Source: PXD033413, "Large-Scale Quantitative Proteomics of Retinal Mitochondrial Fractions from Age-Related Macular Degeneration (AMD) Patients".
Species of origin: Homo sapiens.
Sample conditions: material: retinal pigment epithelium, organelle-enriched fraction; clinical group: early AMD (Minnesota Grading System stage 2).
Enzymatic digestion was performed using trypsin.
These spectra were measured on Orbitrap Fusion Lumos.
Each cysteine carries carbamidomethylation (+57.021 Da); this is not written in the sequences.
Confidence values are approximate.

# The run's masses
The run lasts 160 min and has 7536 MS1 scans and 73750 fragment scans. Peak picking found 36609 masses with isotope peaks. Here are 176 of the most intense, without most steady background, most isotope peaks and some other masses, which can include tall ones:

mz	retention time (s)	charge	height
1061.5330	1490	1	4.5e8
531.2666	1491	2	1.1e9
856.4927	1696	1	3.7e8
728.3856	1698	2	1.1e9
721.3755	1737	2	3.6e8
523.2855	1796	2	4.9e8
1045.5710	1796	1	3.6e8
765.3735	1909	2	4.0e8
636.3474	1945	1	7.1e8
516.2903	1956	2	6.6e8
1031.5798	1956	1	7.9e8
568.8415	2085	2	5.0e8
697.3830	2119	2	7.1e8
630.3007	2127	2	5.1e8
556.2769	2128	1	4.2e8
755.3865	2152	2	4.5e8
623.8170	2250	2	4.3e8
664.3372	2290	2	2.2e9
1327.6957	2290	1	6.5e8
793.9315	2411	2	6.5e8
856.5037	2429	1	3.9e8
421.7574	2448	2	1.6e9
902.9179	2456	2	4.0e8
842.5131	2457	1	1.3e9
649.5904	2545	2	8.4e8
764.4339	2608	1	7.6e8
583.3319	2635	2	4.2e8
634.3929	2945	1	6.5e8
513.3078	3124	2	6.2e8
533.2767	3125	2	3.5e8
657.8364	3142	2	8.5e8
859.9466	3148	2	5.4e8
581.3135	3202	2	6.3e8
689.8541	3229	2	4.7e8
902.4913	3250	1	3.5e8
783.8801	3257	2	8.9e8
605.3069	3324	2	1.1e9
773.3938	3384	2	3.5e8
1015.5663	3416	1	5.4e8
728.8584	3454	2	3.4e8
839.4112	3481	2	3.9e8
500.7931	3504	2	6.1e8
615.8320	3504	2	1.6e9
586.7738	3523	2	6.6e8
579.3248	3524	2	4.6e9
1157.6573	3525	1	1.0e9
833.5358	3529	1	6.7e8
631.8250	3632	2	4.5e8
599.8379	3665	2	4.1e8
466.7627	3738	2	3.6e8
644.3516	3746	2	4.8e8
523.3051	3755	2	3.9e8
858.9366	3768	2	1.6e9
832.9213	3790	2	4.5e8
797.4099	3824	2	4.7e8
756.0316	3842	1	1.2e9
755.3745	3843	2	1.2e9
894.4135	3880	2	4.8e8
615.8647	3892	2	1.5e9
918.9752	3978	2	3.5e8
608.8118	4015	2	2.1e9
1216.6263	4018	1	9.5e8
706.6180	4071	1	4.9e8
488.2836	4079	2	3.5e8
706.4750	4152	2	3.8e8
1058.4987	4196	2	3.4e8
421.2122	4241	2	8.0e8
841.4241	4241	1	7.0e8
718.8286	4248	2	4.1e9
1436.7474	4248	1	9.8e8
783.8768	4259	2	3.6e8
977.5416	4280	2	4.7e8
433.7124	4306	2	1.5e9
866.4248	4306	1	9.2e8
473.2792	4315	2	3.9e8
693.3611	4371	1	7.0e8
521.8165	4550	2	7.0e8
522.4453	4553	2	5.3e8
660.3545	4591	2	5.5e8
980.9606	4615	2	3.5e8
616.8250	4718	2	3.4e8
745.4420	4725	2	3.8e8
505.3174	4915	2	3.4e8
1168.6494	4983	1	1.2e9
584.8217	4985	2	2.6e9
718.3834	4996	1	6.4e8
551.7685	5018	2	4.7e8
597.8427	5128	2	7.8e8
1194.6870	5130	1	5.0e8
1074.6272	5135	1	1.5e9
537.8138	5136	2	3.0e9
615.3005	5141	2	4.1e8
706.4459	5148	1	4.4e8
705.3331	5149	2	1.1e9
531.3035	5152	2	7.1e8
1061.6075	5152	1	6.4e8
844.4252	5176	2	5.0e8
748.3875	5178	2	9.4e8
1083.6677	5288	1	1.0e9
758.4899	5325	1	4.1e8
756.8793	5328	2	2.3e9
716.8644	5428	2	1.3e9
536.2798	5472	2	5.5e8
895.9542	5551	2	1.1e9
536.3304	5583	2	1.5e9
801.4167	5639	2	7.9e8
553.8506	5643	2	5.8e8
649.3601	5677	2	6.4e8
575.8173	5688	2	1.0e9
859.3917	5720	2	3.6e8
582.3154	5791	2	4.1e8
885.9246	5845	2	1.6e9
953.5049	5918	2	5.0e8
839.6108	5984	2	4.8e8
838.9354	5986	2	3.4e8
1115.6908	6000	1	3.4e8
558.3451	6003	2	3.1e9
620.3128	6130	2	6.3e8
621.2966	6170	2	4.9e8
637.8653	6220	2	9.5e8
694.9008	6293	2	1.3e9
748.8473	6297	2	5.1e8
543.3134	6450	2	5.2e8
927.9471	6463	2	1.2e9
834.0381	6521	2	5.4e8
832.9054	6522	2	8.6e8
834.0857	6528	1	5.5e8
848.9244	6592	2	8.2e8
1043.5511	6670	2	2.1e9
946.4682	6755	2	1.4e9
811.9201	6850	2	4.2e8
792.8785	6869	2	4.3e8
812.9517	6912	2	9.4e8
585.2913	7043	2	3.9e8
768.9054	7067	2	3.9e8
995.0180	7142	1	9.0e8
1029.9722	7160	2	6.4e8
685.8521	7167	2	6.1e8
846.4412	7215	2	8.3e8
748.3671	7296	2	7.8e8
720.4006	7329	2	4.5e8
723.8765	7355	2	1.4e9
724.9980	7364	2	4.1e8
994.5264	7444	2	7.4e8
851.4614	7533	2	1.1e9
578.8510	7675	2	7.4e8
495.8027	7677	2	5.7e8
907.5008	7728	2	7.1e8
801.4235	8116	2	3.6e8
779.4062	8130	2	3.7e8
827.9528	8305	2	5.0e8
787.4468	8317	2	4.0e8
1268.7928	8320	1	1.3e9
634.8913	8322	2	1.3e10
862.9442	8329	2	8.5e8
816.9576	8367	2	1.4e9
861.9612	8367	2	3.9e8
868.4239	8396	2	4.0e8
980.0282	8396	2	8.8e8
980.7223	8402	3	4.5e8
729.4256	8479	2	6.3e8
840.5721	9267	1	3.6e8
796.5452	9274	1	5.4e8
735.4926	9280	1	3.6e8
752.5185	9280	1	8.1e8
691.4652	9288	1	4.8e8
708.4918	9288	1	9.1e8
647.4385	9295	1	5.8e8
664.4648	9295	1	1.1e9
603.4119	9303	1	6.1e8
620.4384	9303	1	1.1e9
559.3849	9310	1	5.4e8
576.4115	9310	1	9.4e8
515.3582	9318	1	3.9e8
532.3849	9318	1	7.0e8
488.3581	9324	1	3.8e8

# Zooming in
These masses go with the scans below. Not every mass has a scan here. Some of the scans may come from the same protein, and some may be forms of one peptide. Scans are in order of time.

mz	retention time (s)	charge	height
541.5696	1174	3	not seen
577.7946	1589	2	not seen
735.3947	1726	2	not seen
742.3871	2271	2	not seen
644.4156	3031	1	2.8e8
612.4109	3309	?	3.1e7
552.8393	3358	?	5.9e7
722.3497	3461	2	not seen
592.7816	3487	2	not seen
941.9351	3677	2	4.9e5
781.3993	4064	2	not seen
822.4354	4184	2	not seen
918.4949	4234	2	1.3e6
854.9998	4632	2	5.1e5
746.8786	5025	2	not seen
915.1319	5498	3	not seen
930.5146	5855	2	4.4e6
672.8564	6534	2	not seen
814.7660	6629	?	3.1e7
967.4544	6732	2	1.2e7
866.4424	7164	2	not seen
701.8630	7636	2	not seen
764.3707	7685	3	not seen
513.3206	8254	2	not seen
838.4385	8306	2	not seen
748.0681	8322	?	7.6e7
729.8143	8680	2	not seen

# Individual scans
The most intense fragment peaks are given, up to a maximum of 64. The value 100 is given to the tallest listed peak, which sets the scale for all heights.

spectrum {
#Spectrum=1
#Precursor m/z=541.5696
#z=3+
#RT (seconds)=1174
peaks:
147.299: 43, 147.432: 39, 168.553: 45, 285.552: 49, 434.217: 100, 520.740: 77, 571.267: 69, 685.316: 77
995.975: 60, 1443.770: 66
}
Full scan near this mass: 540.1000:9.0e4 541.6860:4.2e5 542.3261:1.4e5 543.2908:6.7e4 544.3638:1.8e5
Marked peaks: 434.217 y3 | 571.267 y4 | 685.316 y5
Proposed peptides:
1. EDHTTPEQNHVCR	90%

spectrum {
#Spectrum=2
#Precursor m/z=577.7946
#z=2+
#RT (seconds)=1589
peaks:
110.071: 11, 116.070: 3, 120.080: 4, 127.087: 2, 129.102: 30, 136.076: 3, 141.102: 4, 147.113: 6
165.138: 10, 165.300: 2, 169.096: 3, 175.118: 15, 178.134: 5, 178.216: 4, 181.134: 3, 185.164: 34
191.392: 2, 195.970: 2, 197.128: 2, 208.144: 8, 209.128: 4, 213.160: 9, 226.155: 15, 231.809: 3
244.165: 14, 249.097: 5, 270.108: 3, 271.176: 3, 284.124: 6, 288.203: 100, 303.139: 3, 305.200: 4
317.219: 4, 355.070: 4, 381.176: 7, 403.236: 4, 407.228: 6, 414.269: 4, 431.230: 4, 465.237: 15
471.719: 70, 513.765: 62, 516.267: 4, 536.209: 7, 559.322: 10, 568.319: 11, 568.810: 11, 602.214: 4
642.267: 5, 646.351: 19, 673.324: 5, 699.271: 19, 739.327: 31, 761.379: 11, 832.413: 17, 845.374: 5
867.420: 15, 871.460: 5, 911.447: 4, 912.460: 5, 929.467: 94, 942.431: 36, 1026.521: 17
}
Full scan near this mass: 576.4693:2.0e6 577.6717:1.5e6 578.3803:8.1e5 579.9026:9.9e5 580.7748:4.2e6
Marked peaks: 110.071 H immonium | 129.102 y1-H2O | 136.076 Y immonium | 147.113 y1 | 185.164 a2 | 213.160 b2 | 226.155 y2-H2O | 244.165 y2 | 270.108 internal-PGD | 407.228 y3 | 471.719 y8 2+ | 536.209 internal-PGDHE | 673.324 y5 | 699.271 internal-PGDHEY | 845.374 y7 | 942.431 y8
Proposed peptides:
1. VLPGDHEYPK	99%

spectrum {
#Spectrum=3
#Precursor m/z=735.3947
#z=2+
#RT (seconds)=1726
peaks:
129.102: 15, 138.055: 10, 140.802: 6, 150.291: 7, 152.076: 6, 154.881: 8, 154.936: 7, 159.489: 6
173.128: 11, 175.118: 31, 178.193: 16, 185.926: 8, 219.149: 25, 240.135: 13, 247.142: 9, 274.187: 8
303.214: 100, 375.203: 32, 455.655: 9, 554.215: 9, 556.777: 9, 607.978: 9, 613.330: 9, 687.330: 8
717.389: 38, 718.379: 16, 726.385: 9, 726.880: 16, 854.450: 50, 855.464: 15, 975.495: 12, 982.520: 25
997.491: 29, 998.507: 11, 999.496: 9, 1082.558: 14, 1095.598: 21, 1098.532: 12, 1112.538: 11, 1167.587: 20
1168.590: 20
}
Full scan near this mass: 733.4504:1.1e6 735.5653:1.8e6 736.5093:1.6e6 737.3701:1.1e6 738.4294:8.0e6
Marked peaks: 175.118 y1 | 219.149 a2 | 247.142 b2 | 303.214 y2 | 375.203 b3 | 717.389 y6 | 726.385 precursor-H2O 2+ | 726.880 precursor-NH3 2+ | 854.450 y7 | 982.520 y8 | 1095.598 y9 | 1167.587 b10 | 1168.590 b10 M+1
Proposed peptides:
1. FVQLQHGEIDKR	99%

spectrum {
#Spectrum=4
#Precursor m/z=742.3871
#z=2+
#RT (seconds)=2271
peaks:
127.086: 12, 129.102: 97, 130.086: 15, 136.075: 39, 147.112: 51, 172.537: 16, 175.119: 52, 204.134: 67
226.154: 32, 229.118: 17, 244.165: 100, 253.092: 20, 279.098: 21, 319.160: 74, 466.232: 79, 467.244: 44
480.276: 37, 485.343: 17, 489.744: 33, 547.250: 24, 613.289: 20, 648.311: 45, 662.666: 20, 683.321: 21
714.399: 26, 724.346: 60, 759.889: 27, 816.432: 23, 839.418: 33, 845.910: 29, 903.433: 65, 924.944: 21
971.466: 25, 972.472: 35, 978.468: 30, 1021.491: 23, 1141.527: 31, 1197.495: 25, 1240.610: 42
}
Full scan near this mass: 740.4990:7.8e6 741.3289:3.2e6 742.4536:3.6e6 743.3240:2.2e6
Marked peaks: 129.102 y1-H2O | 130.086 y1-NH3 | 136.075 Y immonium | 147.112 y1 | 226.154 y2-H2O | 229.118 b2 | 244.165 y2 | 489.744 b8 2+ | 714.399 y6 | 978.468 b8 | 1141.527 b9 | 1240.610 b10
Proposed peptides:
1. EVYQHLAHYVPK	99%

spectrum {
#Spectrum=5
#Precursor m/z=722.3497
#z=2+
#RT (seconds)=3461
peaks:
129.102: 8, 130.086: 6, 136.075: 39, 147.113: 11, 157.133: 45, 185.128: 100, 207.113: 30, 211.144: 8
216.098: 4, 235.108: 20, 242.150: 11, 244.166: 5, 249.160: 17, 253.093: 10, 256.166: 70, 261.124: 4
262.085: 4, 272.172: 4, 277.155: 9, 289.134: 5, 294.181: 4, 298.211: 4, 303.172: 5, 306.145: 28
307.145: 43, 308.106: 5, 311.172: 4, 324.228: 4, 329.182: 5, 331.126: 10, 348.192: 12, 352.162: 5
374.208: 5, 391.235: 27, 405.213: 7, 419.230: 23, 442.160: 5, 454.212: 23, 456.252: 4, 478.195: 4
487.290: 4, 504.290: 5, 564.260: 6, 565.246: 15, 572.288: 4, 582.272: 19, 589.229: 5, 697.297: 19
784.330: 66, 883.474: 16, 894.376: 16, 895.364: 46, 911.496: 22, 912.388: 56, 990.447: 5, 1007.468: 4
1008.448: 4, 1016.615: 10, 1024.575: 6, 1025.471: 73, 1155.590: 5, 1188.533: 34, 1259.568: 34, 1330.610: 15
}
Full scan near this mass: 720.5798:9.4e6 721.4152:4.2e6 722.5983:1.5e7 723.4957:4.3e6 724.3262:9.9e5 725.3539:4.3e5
Marked peaks: 129.102 y1-H2O | 130.086 y1-NH3 | 136.075 Y immonium | 147.113 y1 | 157.133 a2 | 185.128 b2 | 207.113 internal-AY-CO | 216.098 internal-QS | 235.108 internal-AY | 242.150 internal-LQ | 249.160 internal-YL-CO | 256.166 b3 | 277.155 internal-YL | 289.134 y2-H2O | 306.145 internal-AAY | 307.145 y2 | 308.106 internal-FC | 311.172 internal-LQS-H2O | 329.182 internal-LQS | 331.126 internal-QSD | 348.192 internal-AYL | 391.235 a4 | 405.213 internal-YLQ | 419.230 b4 | 454.212 y3 | 478.195 internal-SDQF | 564.260 y4-H2O | 565.246 y4-NH3 | 582.272 y4 | 697.297 y5 | 784.330 y6 | 894.376 y7-H2O | 895.364 y7-NH3 | 912.388 y7 | 1007.468 y8-H2O | 1008.448 y8-NH3 | 1025.471 y8 | 1188.533 y9 | 1259.568 y10 | 1330.610 y11
Proposed peptides:
1. IAAYLQSDQFCK	99%

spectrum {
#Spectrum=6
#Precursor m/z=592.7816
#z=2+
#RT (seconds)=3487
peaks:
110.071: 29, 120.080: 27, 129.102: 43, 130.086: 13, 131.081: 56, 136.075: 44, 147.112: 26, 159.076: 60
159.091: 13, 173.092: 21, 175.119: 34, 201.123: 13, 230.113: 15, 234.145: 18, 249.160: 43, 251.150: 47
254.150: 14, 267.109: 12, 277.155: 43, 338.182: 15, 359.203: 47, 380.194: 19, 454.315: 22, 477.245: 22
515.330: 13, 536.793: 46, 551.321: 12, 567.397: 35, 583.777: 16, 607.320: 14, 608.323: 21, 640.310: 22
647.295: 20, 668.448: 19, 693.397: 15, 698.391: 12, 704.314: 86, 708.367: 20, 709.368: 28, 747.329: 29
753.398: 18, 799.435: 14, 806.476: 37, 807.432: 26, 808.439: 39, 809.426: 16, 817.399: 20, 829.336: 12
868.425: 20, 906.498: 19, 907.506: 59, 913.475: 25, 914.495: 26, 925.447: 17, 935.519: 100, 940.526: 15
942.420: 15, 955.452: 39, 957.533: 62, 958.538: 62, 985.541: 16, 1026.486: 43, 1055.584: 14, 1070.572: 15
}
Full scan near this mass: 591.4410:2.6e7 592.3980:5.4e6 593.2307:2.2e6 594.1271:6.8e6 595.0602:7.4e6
Marked peaks: 129.102 y1-H2O | 130.086 y1-NH3 | 131.081 a2 | 136.075 Y immonium | 147.112 y1 | 159.076 b2 | 159.091 W immonium | 230.113 b3 | 477.245 y4 | 583.777 precursor-H2O 2+ | 640.310 y5 | 747.329 b8-H2O | 753.398 y6 | 868.425 y7 | 955.452 y8 | 1026.486 y9
Proposed peptides:
1. SAASDLYGSWK	99%

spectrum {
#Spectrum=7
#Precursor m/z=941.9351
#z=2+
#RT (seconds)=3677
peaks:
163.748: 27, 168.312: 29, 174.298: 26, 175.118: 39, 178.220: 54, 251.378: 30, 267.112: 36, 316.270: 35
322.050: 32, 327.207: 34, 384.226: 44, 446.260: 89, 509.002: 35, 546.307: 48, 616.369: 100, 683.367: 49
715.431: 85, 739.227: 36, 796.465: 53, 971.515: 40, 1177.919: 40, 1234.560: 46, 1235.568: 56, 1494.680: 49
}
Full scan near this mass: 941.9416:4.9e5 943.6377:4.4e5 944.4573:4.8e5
Marked peaks: -
Proposed peptides: not identified

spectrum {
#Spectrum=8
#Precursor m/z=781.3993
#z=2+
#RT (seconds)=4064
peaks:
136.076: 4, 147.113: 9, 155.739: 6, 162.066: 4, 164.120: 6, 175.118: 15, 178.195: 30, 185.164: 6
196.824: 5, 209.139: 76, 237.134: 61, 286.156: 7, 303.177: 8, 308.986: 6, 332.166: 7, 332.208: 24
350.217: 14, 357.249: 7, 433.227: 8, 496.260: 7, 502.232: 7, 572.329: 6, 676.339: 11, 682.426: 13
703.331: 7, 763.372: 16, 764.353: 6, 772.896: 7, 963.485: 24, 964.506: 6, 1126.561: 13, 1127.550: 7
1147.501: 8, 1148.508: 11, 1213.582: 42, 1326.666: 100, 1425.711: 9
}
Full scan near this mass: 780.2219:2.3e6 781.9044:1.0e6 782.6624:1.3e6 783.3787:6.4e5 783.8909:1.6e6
Marked peaks: -
Proposed peptides: unknown
A peptide near this m/z would explain some peaks: HVISYSLSPFEQR, 2+, precursor 781.90. Ions: 175.118 y1 | 237.134 b2 | 303.177 y2 | 350.217 b3 | 676.339 y5 | 763.372 y6 | 963.485 y8 | 1213.582 y10 | 1326.666 y11

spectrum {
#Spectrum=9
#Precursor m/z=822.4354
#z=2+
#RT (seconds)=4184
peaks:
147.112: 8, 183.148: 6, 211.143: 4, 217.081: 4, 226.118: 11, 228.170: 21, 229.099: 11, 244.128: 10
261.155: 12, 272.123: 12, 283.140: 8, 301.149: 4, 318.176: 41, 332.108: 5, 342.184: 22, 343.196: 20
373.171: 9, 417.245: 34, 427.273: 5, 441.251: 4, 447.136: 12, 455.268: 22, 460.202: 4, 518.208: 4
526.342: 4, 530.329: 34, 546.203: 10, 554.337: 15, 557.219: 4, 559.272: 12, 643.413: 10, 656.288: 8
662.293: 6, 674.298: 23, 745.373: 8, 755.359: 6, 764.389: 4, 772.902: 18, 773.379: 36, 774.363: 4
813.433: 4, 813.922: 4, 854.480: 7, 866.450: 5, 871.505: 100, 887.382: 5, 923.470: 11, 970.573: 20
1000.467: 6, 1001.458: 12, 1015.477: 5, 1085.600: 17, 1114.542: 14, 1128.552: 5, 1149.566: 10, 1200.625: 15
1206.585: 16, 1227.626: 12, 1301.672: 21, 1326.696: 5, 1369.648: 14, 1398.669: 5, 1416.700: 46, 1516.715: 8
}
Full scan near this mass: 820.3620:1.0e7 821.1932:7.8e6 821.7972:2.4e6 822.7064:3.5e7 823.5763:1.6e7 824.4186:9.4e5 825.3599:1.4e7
Marked peaks: 147.112 y1 | 211.143 b2-NH3 | 217.081 internal-DT | 228.170 b2 | 229.099 internal-PM | 244.128 y2-NH3 | 261.155 y2 | 301.149 y3-NH3 | 318.176 y3 | 332.108 internal-DTD | 342.184 internal-PMI | 343.196 b3 | 417.245 y4 | 441.251 internal-VPMI | 447.136 internal-DTDD | 455.268 internal-PMIL | 460.202 internal-KDTD | 530.329 y5 | 554.337 internal-PMILV | 559.272 b5 | 643.413 y6 | 656.288 b6-H2O | 674.298 b6 | 755.359 b7-H2O | 764.389 y14-NH3 2+ | 772.902 y14 2+ | 813.433 precursor-H2O 2+ | 813.922 precursor-NH3 2+ | 854.480 y8-NH3 | 871.505 y8 | 970.573 y9 | 1001.458 b9 | 1085.600 y10 | 1114.542 b10 | 1200.625 y11 | 1227.626 b11 | 1301.672 y12 | 1326.696 b12 | 1416.700 y13
Proposed peptides:
1. VKDTDDVPMILVGNK	99%
Probably co-isolated: KFYGPEGPYGVFAGR, 2+, precursor 822.91. Ions: 866.450 y8 | 923.470 y9 | 1149.566 y11 | 1206.585 y12 | 1369.648 y13 | 1516.715 y14

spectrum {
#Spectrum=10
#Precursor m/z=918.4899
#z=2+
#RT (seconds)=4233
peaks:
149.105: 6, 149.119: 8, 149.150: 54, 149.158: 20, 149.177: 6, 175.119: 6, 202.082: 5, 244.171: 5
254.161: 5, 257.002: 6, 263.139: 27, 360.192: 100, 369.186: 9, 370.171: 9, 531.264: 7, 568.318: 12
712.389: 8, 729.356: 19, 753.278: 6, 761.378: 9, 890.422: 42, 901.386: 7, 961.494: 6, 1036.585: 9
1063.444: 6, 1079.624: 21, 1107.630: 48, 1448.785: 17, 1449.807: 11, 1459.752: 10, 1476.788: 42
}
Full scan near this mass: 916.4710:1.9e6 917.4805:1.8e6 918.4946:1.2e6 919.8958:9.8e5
Marked peaks: 263.139 y2 | 360.192 y3 | 370.171 internal-PGTN | 568.318 b5 | 729.356 y7 | 1036.585 b9 | 1107.630 b10 | 1459.752 b14-NH3 | 1476.788 b14
Proposed peptides:
1. RKPADLQNLAPGTNPPF	90%

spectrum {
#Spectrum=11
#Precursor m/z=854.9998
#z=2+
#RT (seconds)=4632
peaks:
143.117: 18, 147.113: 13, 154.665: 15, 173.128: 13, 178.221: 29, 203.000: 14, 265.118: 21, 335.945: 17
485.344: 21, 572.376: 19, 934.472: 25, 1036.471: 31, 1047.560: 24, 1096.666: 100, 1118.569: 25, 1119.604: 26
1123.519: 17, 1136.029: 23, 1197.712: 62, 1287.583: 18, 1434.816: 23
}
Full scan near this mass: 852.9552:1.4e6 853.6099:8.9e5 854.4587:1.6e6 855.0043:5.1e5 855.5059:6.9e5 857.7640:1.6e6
Marked peaks: 143.117 a2 | 147.113 y1 | 485.344 y4 | 572.376 y5 | 1096.666 y10 | 1119.604 b12-H2O | 1197.712 y11 | 1434.816 b15
Proposed peptides:
1. GLNGGITPLNSISPLKK	90%

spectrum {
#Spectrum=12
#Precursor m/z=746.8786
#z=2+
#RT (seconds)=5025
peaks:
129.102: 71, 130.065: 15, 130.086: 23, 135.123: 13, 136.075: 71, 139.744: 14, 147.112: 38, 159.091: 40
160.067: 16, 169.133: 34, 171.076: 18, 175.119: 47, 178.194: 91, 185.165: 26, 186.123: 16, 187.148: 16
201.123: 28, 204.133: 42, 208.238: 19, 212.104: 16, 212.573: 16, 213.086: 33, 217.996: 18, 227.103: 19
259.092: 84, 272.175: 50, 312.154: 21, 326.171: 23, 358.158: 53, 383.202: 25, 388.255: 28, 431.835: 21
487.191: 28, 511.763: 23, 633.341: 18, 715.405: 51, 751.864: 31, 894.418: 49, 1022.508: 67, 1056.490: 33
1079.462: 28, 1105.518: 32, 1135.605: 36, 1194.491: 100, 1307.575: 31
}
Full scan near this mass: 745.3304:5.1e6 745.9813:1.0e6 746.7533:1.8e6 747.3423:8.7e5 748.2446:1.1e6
Marked peaks: 129.102 y1-H2O | 130.086 y1-NH3 | 147.112 y1 | 186.123 y2-H2O | 204.133 y2 | 259.092 b2 | 358.158 b3 | 388.255 y4 | 511.763 y9 2+ | 894.418 y8 | 1022.508 y9 | 1105.518 b9 | 1135.605 y10
Proposed peptides:
1. EEVLKDFEDLAGK	99%

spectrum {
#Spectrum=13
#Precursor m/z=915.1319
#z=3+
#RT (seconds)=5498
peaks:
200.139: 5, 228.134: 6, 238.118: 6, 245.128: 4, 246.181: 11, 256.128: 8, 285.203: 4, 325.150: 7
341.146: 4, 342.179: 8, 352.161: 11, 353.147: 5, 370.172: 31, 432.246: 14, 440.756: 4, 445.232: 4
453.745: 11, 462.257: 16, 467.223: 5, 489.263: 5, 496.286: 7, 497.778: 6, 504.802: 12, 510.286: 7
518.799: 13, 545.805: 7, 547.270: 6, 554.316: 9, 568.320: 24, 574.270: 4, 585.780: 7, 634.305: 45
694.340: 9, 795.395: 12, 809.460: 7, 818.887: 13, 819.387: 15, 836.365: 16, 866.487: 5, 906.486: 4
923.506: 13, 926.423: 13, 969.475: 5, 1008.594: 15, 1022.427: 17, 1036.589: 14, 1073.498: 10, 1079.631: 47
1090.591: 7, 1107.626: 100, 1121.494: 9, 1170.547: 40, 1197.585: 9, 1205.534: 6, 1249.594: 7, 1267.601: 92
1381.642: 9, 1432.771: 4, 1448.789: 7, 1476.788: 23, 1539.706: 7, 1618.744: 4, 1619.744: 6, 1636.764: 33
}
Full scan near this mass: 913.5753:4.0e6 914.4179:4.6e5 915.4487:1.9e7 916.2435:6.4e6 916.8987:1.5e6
Relative to scan 10, this peptide measures about 907.41 Da heavier. Recurring here: scan 10's b5, b9, b10 and b14. Shifted by that mass: that scan's y2 to 1170.547 (y10 here), y3 to 1267.601 (y11 here), y7 to 1636.764 (y15 here).
Marked peaks: 200.139 internal-NL-CO | 228.134 internal-NL | 238.118 internal-PGT-H2O | 245.128 internal-PF | 246.181 y2 | 256.128 internal-PGT | 285.203 b2 | 342.179 internal-PPF | 370.172 internal-PGTN | 432.246 y4 | 453.745 b8-NH3 2+ | 462.257 b8 2+ | 467.223 internal-PGTNP | 510.286 b9-NH3 2+ | 518.799 b9 2+ | 545.805 b10-NH3 2+ | 547.270 y5 | 554.316 b10 2+ | 568.320 b5 | 574.270 internal-PPFMT | 585.780 y10 2+ | 634.305 y11 2+ | 694.340 y6 | 795.395 y7 | 809.460 b7 | 818.887 y15 2+ | 819.387 y15 2+ M+1 | 906.486 b8-NH3 | 923.506 b8 | 926.423 y8 | 1008.594 a9 | 1036.589 b9 | 1073.498 y9 | 1079.631 a10 | 1090.591 b10-NH3 | 1107.626 b10 | 1170.547 y10 | 1267.601 y11 | 1381.642 y12 | 1448.789 a14 | 1476.788 b14 | 1539.706 y14 | 1618.744 y15-H2O | 1619.744 y15-NH3 | 1636.764 y15
Proposed peptides:
1. RKPADLQNLAPGTNPPFMTFDGEVK	99%

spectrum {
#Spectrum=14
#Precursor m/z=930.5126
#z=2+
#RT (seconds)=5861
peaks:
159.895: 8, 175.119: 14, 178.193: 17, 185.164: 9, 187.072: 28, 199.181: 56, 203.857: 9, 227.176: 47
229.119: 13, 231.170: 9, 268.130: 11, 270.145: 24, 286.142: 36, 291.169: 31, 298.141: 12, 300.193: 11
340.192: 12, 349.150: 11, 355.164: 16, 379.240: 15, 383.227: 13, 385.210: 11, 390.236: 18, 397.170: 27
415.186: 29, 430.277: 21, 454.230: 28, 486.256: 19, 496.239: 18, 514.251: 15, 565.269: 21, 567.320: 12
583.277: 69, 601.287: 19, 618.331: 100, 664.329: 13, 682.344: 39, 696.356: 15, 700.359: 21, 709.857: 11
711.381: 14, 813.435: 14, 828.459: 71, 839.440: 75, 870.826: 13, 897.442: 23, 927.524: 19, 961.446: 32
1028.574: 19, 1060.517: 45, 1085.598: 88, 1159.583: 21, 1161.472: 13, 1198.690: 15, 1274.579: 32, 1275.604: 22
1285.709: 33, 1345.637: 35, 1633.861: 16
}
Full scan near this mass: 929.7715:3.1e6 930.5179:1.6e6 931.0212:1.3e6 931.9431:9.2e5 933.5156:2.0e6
Marked peaks: 175.119 y1 | 199.181 a2 | 227.176 b2 | 349.150 internal-YGQ | 383.227 internal-VPSV | 385.210 internal-TVPS | 390.236 b3 | 430.277 y4 | 828.459 y8 | 927.524 y9 | 1028.574 y10 | 1085.598 y11 | 1198.690 y12 | 1285.709 y13 | 1633.861 y16
Proposed peptides:
1. IIYGQSIGTVPSVDLAAR	99%

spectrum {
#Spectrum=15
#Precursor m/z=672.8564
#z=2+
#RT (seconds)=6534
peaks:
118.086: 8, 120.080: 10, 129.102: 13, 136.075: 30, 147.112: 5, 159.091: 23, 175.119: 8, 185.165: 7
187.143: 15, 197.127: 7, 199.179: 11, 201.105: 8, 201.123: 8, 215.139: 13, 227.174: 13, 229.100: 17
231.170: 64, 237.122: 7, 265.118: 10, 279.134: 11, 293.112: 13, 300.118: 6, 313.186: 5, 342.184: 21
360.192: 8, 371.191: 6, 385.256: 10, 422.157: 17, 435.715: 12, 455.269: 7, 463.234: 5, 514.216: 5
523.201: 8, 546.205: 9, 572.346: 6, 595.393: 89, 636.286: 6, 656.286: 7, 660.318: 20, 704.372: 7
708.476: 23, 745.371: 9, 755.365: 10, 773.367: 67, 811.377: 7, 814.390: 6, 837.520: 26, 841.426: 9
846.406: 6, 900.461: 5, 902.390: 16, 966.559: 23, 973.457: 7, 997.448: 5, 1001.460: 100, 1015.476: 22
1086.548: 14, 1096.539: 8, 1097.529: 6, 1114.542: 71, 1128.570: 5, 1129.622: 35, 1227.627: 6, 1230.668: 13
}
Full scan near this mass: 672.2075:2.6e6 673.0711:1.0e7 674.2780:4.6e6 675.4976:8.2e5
Compared with scan 9, the neutral mass is about 299.16 Da lighter. The peaks in common include scan 9's b9, b10 and b11. Shifted by that mass: that scan's y4 to 118.086 (y1 here), y5 to 231.170 (y2 here), y8 to 572.346 (y5 here).
Marked peaks: 118.086 y1 | 231.170 y2 | 342.184 internal-PMI | 435.715 b8 2+ | 455.269 internal-PMIL | 572.346 y5 | 656.286 b6-H2O | 745.371 a7 | 773.367 b7 | 973.457 a9 | 1001.460 b9 | 1086.548 a10 | 1096.539 b10-H2O | 1114.542 b10 | 1227.627 b11
Proposed peptides:
1. VKDTDDVPMILV	80%

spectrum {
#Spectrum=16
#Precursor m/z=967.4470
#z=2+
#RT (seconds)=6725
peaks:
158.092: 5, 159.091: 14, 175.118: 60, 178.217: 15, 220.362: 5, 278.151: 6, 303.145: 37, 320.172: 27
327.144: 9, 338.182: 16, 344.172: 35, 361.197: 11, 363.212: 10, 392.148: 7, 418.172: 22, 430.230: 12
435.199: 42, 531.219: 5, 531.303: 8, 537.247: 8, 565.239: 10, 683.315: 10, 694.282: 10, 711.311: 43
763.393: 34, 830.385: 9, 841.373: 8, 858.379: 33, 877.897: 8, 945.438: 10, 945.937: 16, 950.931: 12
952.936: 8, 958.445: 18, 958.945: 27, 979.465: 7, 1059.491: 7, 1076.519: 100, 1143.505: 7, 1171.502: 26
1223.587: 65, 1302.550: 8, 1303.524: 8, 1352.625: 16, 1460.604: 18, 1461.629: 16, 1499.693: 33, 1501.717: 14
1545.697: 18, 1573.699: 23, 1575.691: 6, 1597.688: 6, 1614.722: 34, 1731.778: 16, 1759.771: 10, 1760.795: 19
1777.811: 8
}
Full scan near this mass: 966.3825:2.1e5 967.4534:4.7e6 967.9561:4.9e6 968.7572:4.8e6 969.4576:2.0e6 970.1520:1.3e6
Marked peaks: 158.092 y1-NH3 | 159.091 W immonium | 175.118 y1 | 303.145 b2-NH3 | 320.172 b2 | 344.172 y2-NH3 | 361.197 y2 | 392.148 internal-DFE | 418.172 b3-NH3 | 435.199 b3 | 531.303 y4 | 565.239 b4-NH3 | 683.315 a5 | 694.282 b5-NH3 | 711.311 b5 | 763.393 y6 | 830.385 a6 | 858.379 b6 | 958.445 precursor-H2O 2+ | 958.945 precursor-NH3 2+ | 979.465 y8 | 1059.491 y9-NH3 | 1076.519 y9 | 1143.505 a9 | 1171.502 b9 | 1223.587 y10 | 1302.550 b10 | 1352.625 y11 | 1460.604 b12 | 1499.693 y12 | 1545.697 a13 | 1573.699 b13 | 1597.688 y13-NH3 | 1614.722 y13 | 1731.778 a14 | 1759.771 b14
Proposed peptides:
1. YRDFEFPSEMTGIWR	99%

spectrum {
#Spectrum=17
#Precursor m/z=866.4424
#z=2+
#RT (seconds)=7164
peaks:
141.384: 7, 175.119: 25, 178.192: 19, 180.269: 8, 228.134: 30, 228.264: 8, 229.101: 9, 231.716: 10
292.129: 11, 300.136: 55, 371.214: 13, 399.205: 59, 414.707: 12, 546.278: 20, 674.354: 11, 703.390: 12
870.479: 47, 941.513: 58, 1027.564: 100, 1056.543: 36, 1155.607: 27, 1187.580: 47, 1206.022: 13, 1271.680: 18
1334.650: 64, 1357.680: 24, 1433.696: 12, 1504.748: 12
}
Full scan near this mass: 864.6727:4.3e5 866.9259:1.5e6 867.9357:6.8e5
Marked peaks: 175.119 y1 | 228.134 b2 | 703.390 y5 | 1027.564 y8 | 1357.680 y11 | 1504.748 y12
Proposed peptides:
1. LNFSDQPNLTQWIR	90%

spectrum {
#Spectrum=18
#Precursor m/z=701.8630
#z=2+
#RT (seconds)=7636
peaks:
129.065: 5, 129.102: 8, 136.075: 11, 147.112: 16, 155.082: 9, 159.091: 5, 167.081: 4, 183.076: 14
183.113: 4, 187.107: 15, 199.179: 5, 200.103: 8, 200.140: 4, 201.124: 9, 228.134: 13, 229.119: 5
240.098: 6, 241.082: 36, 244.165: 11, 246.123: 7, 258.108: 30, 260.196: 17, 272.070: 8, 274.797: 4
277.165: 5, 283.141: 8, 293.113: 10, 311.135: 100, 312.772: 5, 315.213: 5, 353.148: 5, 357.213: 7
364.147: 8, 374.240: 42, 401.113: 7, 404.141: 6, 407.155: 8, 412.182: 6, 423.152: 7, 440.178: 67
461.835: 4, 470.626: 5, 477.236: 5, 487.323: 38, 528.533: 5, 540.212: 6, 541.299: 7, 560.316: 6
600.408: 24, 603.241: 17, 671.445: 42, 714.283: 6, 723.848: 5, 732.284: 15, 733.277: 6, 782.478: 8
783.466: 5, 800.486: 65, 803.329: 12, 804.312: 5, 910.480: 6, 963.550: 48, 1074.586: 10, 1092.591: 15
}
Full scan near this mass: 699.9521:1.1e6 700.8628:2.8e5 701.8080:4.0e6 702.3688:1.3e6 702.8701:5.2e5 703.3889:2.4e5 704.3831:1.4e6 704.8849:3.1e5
Marked peaks: 129.102 y1-H2O | 136.075 Y immonium | 147.112 y1 | 155.082 a2 | 183.076 b2 | 200.103 internal-AQ | 200.140 internal-LN-CO | 228.134 internal-LN | 240.098 internal-QE-H2O | 258.108 internal-QE | 260.196 y2 | 283.141 a3 | 293.113 internal-EY | 311.135 b3 | 357.213 y3-NH3 | 364.147 internal-YEA | 374.240 y3 | 412.182 a4 | 423.152 b4-NH3 | 440.178 b4 | 477.236 internal-YEAL | 487.323 y4 | 600.408 y5 | 603.241 b5 | 671.445 y6 | 732.284 b6 | 782.478 y7-H2O | 783.466 y7-NH3 | 800.486 y7 | 963.550 y8 | 1074.586 y9-H2O | 1092.591 y9
Proposed peptides:
1. [-17.0265]-QAQEYEALLNIK	99%

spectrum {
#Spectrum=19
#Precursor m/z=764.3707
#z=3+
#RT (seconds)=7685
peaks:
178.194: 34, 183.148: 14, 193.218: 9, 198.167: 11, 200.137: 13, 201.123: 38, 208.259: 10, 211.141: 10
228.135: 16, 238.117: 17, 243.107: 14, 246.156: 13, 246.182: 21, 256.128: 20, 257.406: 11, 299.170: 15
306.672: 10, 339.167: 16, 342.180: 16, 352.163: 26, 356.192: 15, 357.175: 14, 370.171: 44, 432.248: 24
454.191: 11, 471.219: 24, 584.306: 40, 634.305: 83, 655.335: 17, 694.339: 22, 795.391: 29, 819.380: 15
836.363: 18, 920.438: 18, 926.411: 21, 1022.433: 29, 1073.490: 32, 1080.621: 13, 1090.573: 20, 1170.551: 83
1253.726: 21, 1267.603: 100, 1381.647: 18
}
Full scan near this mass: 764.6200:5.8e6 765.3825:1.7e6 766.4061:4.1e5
Relative to scan 13, this peptide measures about 452.28 Da lighter. The peaks in common include scan 13's y4, y6, y7, y9, y10, y11, y11 2+ and y12. Moved by the same mass: scan 13's b7 to 357.175 (b3 here), b8 to 471.219 (b4 here), b9 to 584.306 (b5 here), b10 to 655.335 (b6 here).
Marked peaks: 201.123 a2 | 228.135 internal-NL | 238.117 internal-PGT-H2O | 243.107 internal-QN | 246.182 y2 | 256.128 internal-PGT | 299.170 internal-NLA | 339.167 b3-H2O | 342.180 internal-PPF | 356.192 internal-LQN | 357.175 b3 | 370.171 internal-PGTN | 432.248 y4 | 454.191 b4-NH3 | 471.219 b4 | 584.306 b5 | 634.305 y11 2+ | 655.335 b6 | 694.339 y6 | 795.391 y7 | 1073.490 y9 | 1170.551 y10 | 1267.603 y11 | 1381.647 y12
Proposed peptides:
1. DLQNLAPGTNPPFMTFDGEVK	99%

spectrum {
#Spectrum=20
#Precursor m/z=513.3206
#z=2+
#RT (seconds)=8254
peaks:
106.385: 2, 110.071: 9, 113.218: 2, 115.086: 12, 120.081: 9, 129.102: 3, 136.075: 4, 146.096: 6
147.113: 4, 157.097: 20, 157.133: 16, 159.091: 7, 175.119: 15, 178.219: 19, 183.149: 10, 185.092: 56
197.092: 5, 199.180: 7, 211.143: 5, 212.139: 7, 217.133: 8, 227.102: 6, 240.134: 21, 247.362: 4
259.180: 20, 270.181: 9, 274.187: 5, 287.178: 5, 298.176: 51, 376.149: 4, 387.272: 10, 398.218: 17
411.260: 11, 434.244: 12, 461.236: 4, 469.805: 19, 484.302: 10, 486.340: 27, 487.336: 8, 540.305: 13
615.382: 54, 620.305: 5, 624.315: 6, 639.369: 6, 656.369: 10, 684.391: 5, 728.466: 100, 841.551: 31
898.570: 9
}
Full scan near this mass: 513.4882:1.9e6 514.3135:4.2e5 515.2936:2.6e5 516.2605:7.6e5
Marked peaks: 157.097 a2 | 175.119 y1 | 183.149 internal-PL-CO | 185.092 b2 | 211.143 internal-PL | 270.181 a3 | 274.187 y2 | 298.176 b3 | 387.272 y3 | 411.260 b4 | 469.805 y8 2+ | 615.382 y5 | 639.369 b6 | 728.466 y6 | 841.551 y7
Proposed peptides:
1. SPLIVEIVR	95%

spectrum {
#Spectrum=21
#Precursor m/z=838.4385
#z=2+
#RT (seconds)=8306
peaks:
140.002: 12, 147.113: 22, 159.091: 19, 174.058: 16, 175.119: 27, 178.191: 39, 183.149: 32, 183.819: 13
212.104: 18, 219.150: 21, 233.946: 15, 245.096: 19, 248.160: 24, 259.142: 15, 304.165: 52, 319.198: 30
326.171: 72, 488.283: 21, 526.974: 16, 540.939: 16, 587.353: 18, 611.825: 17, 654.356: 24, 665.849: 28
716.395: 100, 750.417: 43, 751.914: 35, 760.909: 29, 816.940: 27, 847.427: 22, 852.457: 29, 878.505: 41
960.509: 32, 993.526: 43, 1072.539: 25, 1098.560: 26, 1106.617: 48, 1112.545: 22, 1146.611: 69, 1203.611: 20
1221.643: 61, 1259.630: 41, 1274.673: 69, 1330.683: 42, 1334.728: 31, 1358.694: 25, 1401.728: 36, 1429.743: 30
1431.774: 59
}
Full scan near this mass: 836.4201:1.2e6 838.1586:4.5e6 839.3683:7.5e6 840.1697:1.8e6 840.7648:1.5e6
Marked peaks: 174.058 b1 | 175.119 y1 | 245.096 b2 | 326.171 internal-PLD | 488.283 y4 | 587.353 y5 | 716.395 y12 2+ | 750.417 y6 | 751.914 y13 2+ | 878.505 y7 | 993.526 y8 | 1106.617 y9 | 1221.643 y10 | 1334.728 y11 | 1431.774 y12
Proposed peptides:
1. [+42.0106]-MAPLDLDKYVEIAR	99%

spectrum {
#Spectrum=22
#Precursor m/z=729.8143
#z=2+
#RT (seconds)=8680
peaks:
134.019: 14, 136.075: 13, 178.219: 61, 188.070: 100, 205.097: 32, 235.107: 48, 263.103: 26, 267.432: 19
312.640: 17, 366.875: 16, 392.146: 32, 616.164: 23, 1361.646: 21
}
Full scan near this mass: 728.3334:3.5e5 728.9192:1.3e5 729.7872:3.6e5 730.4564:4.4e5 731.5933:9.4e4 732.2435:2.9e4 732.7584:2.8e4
Marked peaks: 205.097 y1 | 235.107 a2 | 263.103 b2 | 392.146 b3
Proposed peptides:
1. DFEFPSEMTGIW	85%

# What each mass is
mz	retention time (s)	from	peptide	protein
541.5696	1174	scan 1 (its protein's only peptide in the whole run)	EDHTTPEQNHVCR	SLC16A12 (rests on one peptide)
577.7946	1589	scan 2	VLPGDHEYPK	TRAPPC11
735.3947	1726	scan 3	FVQLQHGEIDKR	CPEB4
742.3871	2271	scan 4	EVYQHLAHYVPK	UBR2
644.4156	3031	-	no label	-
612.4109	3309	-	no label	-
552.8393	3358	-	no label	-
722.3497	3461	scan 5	IAAYLQSDQFCK	GSTM3
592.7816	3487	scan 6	SAASDLYGSWK	RRH
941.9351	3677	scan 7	no label	-
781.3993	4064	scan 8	no label	-
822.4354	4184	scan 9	VKDTDDVPMILVGNK	RAP1B (or a close relative)
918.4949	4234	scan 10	RKPADLQNLAPGTNPPF	CLIC6
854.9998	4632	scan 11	GLNGGITPLNSISPLKK	CPEB4
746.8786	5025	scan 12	EEVLKDFEDLAGK	THUMPD3
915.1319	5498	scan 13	RKPADLQNLAPGTNPPFMTFDGEVK	CLIC6
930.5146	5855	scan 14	IIYGQSIGTVPSVDLAAR	ABHD17B
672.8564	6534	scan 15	VKDTDDVPMILV (uncertain)	RAP1B (or a close relative), if the peptide is right
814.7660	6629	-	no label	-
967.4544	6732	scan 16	YRDFEFPSEMTGIWR	CLIC6
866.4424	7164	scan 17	LNFSDQPNLTQWIR	UBR2
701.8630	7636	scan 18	[-17.0265]-QAQEYEALLNIK	KRT18 (or a close relative)
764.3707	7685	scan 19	DLQNLAPGTNPPFMTFDGEVK	CLIC6
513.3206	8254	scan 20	SPLIVEIVR	LZTR1
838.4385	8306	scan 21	[+42.0106]-MAPLDLDKYVEIAR	PPP6C
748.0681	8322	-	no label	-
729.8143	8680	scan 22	DFEFPSEMTGIW	CLIC6

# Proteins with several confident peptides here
- Scans 3 and 11: 2 peptides of Cytoplasmic polyadenylation element-binding protein 4 (CPEB4, Q17RY0). These scans cover residues 320-336 and 643-654 of its 729 residues.
- Scans 4 and 17: 2 peptides of E3 ubiquitin-protein ligase UBR2 (UBR2, Q8IWV8). These scans cover residues 37-48 and 1235-1248 of its 1755 residues.
- Scans 10, 13, 16, 19 and 22: 5 peptides of Chloride intracellular channel protein 6 (CLIC6, Q96NY7). These scans cover residues 513-537 and 657-671 of its 704 residues.